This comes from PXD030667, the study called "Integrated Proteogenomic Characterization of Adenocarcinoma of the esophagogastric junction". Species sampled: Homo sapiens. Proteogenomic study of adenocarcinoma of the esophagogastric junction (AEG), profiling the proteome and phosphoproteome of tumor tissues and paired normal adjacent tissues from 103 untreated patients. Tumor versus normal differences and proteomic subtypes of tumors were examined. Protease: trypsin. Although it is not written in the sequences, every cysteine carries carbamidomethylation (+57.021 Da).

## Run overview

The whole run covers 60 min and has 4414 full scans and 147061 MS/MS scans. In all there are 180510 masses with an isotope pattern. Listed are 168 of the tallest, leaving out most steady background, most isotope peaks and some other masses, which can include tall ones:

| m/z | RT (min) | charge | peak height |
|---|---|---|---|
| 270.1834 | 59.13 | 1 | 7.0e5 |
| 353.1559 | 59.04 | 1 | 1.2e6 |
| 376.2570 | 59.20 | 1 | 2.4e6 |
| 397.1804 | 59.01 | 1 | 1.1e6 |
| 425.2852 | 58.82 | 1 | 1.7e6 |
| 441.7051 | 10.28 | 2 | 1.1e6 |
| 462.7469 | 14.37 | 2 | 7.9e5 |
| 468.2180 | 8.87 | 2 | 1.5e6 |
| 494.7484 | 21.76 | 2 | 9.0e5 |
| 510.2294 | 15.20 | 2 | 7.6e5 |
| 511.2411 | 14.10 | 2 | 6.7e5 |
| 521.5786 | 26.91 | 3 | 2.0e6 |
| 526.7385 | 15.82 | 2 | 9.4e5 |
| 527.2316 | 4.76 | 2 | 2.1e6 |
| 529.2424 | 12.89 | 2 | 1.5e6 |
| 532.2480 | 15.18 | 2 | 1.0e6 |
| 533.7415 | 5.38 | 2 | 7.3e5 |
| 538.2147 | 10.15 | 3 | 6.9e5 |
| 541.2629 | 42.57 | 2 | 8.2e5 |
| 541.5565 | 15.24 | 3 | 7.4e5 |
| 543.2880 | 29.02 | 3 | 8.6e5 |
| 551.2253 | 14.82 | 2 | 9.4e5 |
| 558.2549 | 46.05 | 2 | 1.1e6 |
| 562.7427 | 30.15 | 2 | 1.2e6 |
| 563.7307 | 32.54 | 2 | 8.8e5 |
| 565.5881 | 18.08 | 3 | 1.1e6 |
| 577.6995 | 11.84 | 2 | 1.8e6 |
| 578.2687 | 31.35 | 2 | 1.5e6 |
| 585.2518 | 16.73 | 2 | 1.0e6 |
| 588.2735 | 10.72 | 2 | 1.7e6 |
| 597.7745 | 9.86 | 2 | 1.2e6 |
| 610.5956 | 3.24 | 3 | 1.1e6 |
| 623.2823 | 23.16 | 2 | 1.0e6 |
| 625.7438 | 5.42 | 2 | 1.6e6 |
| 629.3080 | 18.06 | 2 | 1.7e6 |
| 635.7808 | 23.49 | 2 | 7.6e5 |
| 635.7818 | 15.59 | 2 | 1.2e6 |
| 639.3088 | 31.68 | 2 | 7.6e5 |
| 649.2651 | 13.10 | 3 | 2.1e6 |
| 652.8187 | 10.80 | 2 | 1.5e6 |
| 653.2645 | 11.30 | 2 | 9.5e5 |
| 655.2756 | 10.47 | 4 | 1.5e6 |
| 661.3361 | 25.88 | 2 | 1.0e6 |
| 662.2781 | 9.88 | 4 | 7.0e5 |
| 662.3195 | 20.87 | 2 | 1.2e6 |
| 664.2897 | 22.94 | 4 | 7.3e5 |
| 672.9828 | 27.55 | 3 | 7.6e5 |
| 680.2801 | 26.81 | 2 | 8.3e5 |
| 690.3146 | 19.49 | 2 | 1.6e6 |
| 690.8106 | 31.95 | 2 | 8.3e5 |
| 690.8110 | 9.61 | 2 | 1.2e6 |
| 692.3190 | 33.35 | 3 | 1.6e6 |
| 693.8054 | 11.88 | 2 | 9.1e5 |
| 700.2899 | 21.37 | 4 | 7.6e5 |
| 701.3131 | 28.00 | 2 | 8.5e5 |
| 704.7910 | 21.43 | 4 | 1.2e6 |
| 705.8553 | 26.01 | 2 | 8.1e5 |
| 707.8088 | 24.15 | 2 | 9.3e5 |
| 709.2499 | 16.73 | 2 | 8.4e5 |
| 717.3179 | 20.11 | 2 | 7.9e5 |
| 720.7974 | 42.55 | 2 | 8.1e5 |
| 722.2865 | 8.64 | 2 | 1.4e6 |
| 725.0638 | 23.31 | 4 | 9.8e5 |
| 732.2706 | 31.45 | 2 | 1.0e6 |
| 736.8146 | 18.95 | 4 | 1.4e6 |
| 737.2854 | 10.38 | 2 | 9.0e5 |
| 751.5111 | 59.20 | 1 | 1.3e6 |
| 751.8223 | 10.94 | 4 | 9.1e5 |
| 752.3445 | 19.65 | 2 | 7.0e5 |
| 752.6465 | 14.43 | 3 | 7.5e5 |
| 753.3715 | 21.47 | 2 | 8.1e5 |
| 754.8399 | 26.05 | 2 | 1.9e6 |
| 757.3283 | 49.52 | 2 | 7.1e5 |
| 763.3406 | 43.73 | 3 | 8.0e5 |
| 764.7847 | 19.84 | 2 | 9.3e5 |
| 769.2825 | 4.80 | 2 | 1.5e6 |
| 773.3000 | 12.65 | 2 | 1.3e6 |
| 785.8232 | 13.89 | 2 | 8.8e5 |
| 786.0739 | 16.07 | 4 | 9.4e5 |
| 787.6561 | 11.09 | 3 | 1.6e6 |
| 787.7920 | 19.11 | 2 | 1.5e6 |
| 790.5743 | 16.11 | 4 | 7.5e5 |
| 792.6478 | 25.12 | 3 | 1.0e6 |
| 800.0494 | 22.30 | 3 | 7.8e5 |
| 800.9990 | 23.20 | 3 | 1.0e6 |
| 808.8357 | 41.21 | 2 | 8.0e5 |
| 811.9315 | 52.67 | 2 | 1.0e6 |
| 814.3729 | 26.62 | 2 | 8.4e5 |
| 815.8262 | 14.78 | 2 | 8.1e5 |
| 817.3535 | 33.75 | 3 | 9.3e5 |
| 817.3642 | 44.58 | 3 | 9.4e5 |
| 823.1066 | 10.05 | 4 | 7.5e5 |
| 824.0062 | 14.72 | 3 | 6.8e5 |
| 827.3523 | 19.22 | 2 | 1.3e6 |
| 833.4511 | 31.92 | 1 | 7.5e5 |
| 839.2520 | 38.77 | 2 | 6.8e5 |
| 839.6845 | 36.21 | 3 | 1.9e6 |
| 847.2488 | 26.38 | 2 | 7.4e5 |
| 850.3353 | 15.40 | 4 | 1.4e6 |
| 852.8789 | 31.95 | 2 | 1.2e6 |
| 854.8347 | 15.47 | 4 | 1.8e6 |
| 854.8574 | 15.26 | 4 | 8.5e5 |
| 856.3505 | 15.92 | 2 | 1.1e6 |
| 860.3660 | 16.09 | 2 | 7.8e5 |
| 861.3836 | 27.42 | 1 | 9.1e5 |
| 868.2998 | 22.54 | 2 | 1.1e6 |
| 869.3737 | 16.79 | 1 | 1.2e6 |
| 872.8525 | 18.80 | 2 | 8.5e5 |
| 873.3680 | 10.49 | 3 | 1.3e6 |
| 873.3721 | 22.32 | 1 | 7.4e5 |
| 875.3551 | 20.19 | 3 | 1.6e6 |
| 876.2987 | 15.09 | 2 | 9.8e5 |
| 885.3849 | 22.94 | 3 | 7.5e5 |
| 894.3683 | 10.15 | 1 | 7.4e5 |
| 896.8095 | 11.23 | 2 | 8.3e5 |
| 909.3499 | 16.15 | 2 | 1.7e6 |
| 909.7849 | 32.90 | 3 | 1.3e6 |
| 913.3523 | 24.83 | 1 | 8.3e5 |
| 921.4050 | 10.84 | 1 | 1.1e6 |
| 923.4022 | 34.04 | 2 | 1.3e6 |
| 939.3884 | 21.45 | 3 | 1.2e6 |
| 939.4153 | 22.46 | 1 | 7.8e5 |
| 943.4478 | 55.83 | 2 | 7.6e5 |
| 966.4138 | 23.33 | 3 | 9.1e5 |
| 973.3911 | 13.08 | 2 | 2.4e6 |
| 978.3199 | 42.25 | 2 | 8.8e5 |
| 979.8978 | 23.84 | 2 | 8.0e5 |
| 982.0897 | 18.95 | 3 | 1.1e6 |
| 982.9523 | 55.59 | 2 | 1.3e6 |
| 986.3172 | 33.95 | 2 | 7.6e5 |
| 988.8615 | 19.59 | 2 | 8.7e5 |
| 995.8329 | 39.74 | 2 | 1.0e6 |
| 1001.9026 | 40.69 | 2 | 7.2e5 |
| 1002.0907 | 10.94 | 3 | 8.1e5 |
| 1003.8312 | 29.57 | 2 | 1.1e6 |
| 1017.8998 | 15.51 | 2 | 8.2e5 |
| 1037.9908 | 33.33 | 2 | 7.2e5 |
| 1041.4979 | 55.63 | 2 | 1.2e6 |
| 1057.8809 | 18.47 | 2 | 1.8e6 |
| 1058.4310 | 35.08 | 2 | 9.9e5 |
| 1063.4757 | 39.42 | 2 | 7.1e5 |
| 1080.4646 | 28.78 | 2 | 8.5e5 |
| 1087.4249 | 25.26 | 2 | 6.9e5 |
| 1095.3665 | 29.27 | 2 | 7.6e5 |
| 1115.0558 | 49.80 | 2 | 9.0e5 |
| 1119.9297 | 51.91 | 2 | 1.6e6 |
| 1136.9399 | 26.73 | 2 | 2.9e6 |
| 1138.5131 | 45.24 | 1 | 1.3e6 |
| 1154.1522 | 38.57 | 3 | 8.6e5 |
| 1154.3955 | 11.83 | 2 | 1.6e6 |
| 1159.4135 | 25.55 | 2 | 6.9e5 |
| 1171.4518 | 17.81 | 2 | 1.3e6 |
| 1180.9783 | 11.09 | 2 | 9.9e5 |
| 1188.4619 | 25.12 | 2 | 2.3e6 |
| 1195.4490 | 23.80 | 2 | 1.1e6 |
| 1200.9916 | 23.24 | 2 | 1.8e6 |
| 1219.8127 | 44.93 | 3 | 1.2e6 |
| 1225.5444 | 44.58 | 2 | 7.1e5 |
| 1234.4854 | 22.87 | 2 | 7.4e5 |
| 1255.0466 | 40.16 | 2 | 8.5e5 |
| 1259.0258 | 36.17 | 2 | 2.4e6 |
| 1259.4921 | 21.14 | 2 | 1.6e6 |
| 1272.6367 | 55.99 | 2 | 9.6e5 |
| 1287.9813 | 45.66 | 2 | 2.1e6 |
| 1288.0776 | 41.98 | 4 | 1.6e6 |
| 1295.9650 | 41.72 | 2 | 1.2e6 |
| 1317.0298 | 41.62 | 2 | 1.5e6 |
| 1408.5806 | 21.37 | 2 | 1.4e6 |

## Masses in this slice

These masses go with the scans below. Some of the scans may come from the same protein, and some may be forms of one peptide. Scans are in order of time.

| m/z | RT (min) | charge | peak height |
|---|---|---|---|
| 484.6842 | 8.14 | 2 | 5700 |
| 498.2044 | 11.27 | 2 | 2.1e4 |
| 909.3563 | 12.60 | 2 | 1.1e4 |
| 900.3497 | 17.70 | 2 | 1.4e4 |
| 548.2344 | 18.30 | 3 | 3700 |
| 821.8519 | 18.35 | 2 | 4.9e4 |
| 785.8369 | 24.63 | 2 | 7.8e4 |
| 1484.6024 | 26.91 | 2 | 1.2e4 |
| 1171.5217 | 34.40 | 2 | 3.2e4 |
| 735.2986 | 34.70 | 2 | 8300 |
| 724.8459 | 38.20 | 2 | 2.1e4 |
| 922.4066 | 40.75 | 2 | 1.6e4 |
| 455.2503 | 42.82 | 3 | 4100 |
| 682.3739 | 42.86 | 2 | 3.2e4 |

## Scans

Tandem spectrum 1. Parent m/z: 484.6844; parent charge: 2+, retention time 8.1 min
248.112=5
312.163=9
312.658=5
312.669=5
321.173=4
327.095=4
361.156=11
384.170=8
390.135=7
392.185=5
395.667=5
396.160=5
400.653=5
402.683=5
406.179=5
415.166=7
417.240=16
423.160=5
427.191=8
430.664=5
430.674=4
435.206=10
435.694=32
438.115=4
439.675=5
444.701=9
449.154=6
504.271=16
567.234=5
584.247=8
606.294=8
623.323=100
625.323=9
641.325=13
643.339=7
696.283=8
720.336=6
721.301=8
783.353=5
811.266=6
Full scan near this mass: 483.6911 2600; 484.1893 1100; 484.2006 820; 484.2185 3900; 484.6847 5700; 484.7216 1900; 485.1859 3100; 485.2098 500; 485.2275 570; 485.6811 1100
Fragment ions:
y3 +LER	417.240
y4 +S(+79.97)	584.247
y5 +H	721.301
y5++	361.156
y5-H3PO4	623.323
y5-H3PO4++	312.163
y6-H3PO4	783.353
y6-H3PO4++	392.185
b5-H3PO4	567.234
b6-H3PO4	696.283
p-H3PO4++	435.694
Shortlist:
1) SCHS(+79.97)LER, 65%
2) S(+79.97)CHSLER, 35%
Too few site-determining ions to place the modification firmly.
From: F-box/LRR-repeat protein 20 (FBXL20, Q96IG2)

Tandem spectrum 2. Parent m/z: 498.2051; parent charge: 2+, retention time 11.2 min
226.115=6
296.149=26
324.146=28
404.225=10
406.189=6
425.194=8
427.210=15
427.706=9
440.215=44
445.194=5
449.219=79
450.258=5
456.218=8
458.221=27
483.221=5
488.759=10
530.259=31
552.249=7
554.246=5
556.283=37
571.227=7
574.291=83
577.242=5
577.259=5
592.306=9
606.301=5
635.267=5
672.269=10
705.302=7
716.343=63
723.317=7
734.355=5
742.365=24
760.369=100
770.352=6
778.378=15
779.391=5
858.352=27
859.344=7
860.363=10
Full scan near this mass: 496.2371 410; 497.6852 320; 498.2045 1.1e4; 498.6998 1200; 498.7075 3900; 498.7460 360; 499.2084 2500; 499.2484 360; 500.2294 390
Fragment ions:
y3 +TQR	404.225
y4 +S(+79.97)	571.227
y5 +T	672.269
y6 +W	858.352
b2 +HW	324.146
b3 +T	425.194
y5-H3PO4	574.291
y6-H3PO4	760.369
b6-H3PO4	723.317
a2	296.149
p-H3PO4++	449.219
Shortlist:
1) HWTS(+79.97)TQR, 95%
From: Leukocyte immunoglobulin-like receptor subfamily B member 1 (LILRB1, Q8NHL6) (or a close relative)

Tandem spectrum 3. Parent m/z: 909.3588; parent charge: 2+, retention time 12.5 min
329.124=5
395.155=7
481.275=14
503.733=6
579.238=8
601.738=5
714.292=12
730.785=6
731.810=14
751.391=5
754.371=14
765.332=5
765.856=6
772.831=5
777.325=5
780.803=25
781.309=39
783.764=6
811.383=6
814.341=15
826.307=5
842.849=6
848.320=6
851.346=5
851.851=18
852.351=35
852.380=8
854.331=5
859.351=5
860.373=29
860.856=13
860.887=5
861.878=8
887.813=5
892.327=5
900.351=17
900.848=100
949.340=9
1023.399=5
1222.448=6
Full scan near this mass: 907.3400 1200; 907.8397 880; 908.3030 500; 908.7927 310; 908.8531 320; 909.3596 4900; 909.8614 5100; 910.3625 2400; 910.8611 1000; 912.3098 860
Fragment ions:
y8	852.351
y14++	780.803
b6	714.292
b7 +H	851.346
b9 +N(+0.98)G	1023.399
y5-H2O	481.275
y7-H2O	777.325
y8-H3PO4	754.371
y10-H3PO4++	503.733
y14-H3PO4++	731.810
b8-NH3	949.340
p-H3PO4++	860.373
p-H2O++	900.351
p-NH3++	900.848
y14++ isotope	781.309
Shortlist:
1) QEPCAQHN(+0.98)GS(+79.97)EPASPK, 55%
2) another sequence or form, 45%
From: NAD-dependent protein deacylase sirtuin-6 (SIRT6, Q8N6T7), if the peptide is right

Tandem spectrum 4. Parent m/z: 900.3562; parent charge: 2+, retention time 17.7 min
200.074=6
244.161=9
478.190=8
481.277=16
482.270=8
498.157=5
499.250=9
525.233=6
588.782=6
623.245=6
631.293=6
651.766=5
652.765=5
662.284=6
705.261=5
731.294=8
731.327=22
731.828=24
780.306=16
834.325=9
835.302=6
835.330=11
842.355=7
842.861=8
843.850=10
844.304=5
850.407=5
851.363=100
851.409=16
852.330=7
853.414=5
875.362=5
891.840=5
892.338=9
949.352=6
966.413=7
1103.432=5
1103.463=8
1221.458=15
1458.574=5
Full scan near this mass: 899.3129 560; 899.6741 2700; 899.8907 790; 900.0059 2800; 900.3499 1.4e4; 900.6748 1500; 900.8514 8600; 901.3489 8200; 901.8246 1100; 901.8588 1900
Fragment ions:
y2 +PK	244.161
y8	852.330
y10 +HN	1103.432
y12++ +AQ	651.766
y14++ +PC	780.306
b4	498.157
b11	1221.458
y5-H3PO4	481.277
y8-H2O	834.325
y8-NH3	835.302
y9-NH3	949.352
y14-H3PO4++	731.327
b14-H3PO4	1458.574
p-H3PO4++	851.363
p-NH3++	891.840
y14-H3PO4++ isotope	731.828
p-NH3++ isotope	892.338
Shortlist:
1) (-17.03)-QEPCAQHNGSEPAS(+79.97)PK, 90%
From: NAD-dependent protein deacylase sirtuin-6 (SIRT6, Q8N6T7)

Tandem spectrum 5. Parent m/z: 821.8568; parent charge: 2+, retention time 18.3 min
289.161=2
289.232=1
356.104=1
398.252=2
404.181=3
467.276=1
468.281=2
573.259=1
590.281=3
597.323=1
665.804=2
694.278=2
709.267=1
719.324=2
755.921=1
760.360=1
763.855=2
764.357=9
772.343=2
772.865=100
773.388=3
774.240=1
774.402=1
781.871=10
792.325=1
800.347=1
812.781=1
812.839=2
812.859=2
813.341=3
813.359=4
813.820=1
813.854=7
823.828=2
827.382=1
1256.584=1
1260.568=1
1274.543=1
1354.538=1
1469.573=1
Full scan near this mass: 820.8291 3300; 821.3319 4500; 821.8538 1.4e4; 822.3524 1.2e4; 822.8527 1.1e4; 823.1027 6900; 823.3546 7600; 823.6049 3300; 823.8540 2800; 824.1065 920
Fragment ions:
y2 +NR	289.161
y3 +D	404.181
y5 +SV	590.281
y6 +E	719.324
b3 +RQI	398.252
b5 +S(+79.97)E	694.278
b11	1354.538
y5-NH3	573.259
y11-H3PO4	1260.568
y12-NH3	1469.573
b4-H3PO4	467.276
b11-H3PO4	1256.584
p-H3PO4++	772.865
p-H2O++	812.859
p-NH3++	813.341
p-H2O++ isotope	813.359
p-H2O++ 2nd isotope	813.854
Shortlist:
1) RQIS(+79.97)EETESVDNR, 95%
From: E3 ubiquitin-protein ligase NEDD4 (NEDD4, P46934)

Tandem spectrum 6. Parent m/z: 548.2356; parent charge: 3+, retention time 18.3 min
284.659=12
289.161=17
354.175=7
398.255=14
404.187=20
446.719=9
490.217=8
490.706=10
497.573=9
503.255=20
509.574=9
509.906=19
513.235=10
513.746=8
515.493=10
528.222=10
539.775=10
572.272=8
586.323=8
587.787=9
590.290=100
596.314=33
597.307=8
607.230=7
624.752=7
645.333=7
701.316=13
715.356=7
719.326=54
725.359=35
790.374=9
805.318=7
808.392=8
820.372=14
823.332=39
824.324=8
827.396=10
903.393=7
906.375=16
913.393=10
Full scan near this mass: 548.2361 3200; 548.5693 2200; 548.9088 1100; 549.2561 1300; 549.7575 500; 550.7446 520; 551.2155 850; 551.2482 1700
The same neutral mass as scan 5, at another charge and at about the same time. The peaks in common include that scan's b3, y2, y3, y5 and y6.
Fragment ions:
y2 +NR	289.161
y3 +D	404.187
y4 +V	503.255
y5 +S	590.290
y6 +E	719.326
y7 +T	820.372
b3 +RQI	398.255
b6 +S(+79.97)EE	823.332
y5-H2O	572.272
y6-H2O	701.316
b5-H3PO4	596.314
b6-H3PO4	725.359
b6-H2O	805.318
b7-H2O	906.375
Shortlist:
1) RQIS(+79.97)EETESVDNR, 99%
From: E3 ubiquitin-protein ligase NEDD4 (NEDD4, P46934)

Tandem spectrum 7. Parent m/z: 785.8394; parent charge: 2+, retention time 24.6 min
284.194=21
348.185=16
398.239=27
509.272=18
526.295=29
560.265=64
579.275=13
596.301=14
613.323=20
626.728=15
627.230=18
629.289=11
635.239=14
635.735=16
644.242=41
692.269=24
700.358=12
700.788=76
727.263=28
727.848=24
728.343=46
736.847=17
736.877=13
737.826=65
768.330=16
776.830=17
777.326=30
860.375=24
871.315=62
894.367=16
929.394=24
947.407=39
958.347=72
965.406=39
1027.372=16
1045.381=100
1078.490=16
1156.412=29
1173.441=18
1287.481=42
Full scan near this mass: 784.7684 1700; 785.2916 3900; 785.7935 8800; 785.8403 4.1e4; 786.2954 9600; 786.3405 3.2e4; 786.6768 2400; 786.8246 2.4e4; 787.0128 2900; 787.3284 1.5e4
Fragment ions: no ion series assigned
Shortlist: unidentified

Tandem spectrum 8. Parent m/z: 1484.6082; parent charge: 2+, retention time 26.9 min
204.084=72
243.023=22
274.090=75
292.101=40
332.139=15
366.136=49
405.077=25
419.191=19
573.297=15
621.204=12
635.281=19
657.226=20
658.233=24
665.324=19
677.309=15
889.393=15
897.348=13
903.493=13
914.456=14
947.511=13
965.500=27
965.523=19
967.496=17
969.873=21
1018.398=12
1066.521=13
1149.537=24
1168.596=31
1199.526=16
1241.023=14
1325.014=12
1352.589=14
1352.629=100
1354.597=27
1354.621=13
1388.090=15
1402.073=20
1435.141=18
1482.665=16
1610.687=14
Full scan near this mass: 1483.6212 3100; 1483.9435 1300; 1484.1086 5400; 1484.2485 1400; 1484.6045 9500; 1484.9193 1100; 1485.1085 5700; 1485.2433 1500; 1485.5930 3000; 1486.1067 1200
Fragment ions: no ion series assigned
Shortlist: not identified

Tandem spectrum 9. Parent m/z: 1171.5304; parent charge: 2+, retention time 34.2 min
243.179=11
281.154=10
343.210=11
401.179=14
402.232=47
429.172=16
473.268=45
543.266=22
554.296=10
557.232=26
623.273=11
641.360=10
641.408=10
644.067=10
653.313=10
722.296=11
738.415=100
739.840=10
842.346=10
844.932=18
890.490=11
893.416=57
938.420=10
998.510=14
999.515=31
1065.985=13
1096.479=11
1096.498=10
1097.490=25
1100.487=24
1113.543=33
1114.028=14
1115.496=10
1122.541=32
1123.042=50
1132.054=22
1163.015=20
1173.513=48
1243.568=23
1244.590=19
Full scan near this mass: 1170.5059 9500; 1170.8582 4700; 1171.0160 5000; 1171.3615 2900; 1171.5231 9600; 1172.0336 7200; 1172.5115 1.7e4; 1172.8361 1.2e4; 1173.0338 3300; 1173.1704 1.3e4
Fragment ions:
y4	402.232
y5 +A	473.268
y7 +PA	641.360
y8 +P	738.415
y13	1243.568
y18++	893.416
b4	429.172
b5 +Q	557.232
b16-H2O++	842.346
a4	401.179
p-H3PO4++	1122.541
p-NH3++	1163.015
internal PPNPH	543.266
p-H3PO4++ isotope	1123.042
Shortlist:
1) (-17.03)-QPGYQPPNPHPGPSS(+79.97)PPAAPASK, 75%
2) (-17.03)-QPGYQPPNPHPGPS(+79.97)SPPAAPASK, 15%
Too few site-determining ions to place the modification firmly.
From: Ribonuclease P protein subunit p25 (RPP25, Q9BUL9)

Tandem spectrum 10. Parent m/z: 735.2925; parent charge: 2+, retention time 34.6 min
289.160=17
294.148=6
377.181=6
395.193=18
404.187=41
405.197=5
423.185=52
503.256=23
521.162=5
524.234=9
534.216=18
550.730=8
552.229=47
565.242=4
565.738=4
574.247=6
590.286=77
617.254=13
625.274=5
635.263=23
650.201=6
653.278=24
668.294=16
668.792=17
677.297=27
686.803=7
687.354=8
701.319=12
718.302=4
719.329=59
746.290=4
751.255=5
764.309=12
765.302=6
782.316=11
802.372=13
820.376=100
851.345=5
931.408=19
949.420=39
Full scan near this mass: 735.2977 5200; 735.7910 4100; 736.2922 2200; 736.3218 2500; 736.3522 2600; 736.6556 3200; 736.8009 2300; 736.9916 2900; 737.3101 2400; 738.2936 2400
Against scan 6, the neutral mass is about 173.11 Da lighter. Shared peaks include that scan's y2, y3, y4, y5, y6 and y7.
Fragment ions:
y2 +NR	289.160
y3 +D	404.187
y4 +V	503.256
y5 +S	590.286
y6 +E	719.329
y7 +T	820.376
y8 +E	949.420
b4	521.162
b5 +E	650.201
b6 +T	751.255
y6-H2O	701.319
y7-H2O	802.372
y8-H2O	931.408
y10-H3PO4++	574.247
b4-H3PO4	423.185
b5-H3PO4	552.229
b6-H3PO4	653.278
b7-H3PO4	782.316
Shortlist:
1) (-17.03)-QIS(+79.97)EETESVDNR, 99%
From: E3 ubiquitin-protein ligase NEDD4 (NEDD4, P46934)

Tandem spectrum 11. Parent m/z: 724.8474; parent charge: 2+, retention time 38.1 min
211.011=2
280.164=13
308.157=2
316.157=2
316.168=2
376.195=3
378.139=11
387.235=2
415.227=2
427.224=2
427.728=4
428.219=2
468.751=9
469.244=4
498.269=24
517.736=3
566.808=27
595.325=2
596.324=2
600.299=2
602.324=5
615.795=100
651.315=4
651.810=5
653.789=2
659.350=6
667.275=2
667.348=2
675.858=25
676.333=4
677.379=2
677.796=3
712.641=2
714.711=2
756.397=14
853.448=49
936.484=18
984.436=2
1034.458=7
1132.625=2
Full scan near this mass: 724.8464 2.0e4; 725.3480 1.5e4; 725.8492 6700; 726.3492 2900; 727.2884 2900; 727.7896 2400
Fragment ions:
y4	376.195
y7 +PSV	659.350
y8 +P	756.397
y9 +P	853.448
y9++	427.224
y10 +T(+79.97)	1034.458
y10++	517.736
y12++ +PV	615.795
y13++ +A	651.315
b3 +FAP	316.168
b4 +V	415.227
y10-H3PO4	936.484
y10-H3PO4++	468.751
y12-H3PO4	1132.625
y12-H3PO4++	566.808
y13-H3PO4++	602.324
b5-H3PO4	498.269
b6-H3PO4	595.325
a4	387.235
p-H3PO4++	675.858
internal PVT(+79.97)	378.139
Shortlist:
1) FAPVT(+79.97)PPPSVGGSR, 99%
From: F-box/LRR-repeat protein 20 (FBXL20, Q96IG2)

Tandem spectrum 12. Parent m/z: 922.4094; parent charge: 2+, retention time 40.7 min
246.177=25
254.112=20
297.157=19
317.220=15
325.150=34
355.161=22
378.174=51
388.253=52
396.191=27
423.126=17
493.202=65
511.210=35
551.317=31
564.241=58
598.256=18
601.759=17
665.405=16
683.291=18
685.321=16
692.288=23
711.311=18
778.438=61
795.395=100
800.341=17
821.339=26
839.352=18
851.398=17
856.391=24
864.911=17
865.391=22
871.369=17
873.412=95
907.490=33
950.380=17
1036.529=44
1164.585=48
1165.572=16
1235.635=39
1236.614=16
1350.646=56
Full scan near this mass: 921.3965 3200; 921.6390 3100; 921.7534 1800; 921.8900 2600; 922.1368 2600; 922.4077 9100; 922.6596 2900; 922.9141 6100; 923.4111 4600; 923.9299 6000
Fragment ions:
y2 +VK	246.177
y3 +A	317.220
y4 +A	388.253
y5 +Y	551.317
y7 +NL	778.438
y8 +E	907.490
y9 +E	1036.529
y10 +Q	1164.585
y11 +A	1235.635
y12 +D	1350.646
y15++ +PAA	795.395
b4	423.126
b3-H3PO4	254.112
b4-H3PO4	325.150
b5-H3PO4	396.191
b6-H3PO4	511.210
b9-H3PO4	839.352
p-H3PO4++	873.412
internal PAAD	355.161
Shortlist:
1) SS(+79.97)PAADAQEENLYAAVK, 80%
2) S(+79.97)SPAADAQEENLYAAVK, 20%
Too few site-determining ions to place the modification firmly.
From: Leukocyte immunoglobulin-like receptor subfamily B member 1 (LILRB1, Q8NHL6) (or a close relative)

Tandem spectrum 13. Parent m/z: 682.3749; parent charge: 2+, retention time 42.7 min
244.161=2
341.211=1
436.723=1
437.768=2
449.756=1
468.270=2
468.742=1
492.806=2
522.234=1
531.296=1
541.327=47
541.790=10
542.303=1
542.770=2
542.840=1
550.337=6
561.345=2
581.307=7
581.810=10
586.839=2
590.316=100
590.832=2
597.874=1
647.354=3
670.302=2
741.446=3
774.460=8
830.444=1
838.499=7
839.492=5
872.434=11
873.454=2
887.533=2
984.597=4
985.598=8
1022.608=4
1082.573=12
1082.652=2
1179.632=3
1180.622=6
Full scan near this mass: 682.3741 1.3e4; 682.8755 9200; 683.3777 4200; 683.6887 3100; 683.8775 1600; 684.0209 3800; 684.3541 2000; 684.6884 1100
Fragment ions:
y4	522.234
y7 +PRP	872.434
y7++	436.723
y9 +PL	1082.573
y9++	541.790
y10 +P	1179.632
y10++	590.316
y7-H3PO4	774.460
y9-H3PO4	984.597
y9-H3PO4++	492.806
y10-H3PO4++	541.327
y10-H2O++	581.307
y11-H3PO4++	597.874
b10-H3PO4	1022.608
internal PPLPR	561.345
Shortlist:
1) ALPPLPRPPT(+79.97)PK, 99%
From: NAD-dependent protein deacylase sirtuin-6 (SIRT6, Q8N6T7)

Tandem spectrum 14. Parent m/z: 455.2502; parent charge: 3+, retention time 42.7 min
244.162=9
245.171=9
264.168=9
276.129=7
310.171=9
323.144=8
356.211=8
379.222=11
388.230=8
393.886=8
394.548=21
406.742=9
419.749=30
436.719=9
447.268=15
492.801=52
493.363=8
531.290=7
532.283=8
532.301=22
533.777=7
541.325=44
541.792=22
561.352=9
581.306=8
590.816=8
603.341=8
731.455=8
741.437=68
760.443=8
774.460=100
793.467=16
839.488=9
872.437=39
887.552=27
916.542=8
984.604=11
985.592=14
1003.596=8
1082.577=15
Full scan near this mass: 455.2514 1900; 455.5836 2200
Same neutral mass as scan 13, at another charge and at about the same time. The peaks in common include that scan's y7, y7++, y9 and y9++.
Fragment ions:
y2 +PK	244.162
y7	872.437
y7++	436.719
y9 +PL	1082.577
y9++	541.792
y7-H3PO4	774.460
y8-H3PO4	887.552
y9-H3PO4	984.604
y9-H3PO4++	492.801
y10-H3PO4++	541.325
y10-H2O++	581.306
b3-H2O	264.168
internal PPLPR	561.352
Shortlist:
1) ALPPLPRPPT(+79.97)PK, 90%
From: NAD-dependent protein deacylase sirtuin-6 (SIRT6, Q8N6T7)

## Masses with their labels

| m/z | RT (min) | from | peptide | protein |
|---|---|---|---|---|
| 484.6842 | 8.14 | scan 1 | SCHS(+79.97)LER (site uncertain) | FBXL20 |
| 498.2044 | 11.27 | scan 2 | HWTS(+79.97)TQR | LILRB1 (or a close relative) |
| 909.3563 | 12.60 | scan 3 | QEPCAQHN(+0.98)GS(+79.97)EPASPK (uncertain) | SIRT6, if the peptide is right |
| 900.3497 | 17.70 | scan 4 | (-17.03)-QEPCAQHNGSEPAS(+79.97)PK | SIRT6 |
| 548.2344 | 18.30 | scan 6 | RQIS(+79.97)EETESVDNR | NEDD4 |
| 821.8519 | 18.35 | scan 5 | RQIS(+79.97)EETESVDNR | NEDD4 |
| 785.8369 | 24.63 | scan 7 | not assigned | - |
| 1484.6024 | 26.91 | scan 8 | not assigned | - |
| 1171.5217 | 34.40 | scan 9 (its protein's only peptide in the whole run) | (-17.03)-QPGYQPPNPHPGPSS(+79.97)PPAAPASK (site uncertain) | RPP25 (rests on one peptide) |
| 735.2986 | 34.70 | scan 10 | (-17.03)-QIS(+79.97)EETESVDNR | NEDD4 |
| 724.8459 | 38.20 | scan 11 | FAPVT(+79.97)PPPSVGGSR | FBXL20 |
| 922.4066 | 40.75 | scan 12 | SS(+79.97)PAADAQEENLYAAVK (site uncertain) | LILRB1 (or a close relative) |
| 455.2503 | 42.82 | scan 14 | ALPPLPRPPT(+79.97)PK | SIRT6 |
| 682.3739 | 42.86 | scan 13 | ALPPLPRPPT(+79.97)PK | SIRT6 |

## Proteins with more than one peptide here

- Scans 1 and 11: 2 peptides of F-box/LRR-repeat protein 20 (FBXL20, Q96IG2). These scans cover residues 377-383 and 413-426 of its 436 residues.
- Scans 2 and 12: 2 peptides of Leukocyte immunoglobulin-like receptor subfamily B member 1 (LILRB1, Q8NHL6). These scans cover residues 491-497 and 521-537 of its 650 residues. Each could also come from a close relative.
- Scans 4, 13 and 14: 2 peptides of NAD-dependent protein deacylase sirtuin-6 (SIRT6, Q8N6T7). These scans cover residues 285-296 and 317-332 of its 355 residues. Scan 3 may belong here too.
- Scans 5, 6 and 10: 2 peptides of E3 ubiquitin-protein ligase NEDD4 (NEDD4, P46934). These scans cover residues 667-679 of its 1319 residues.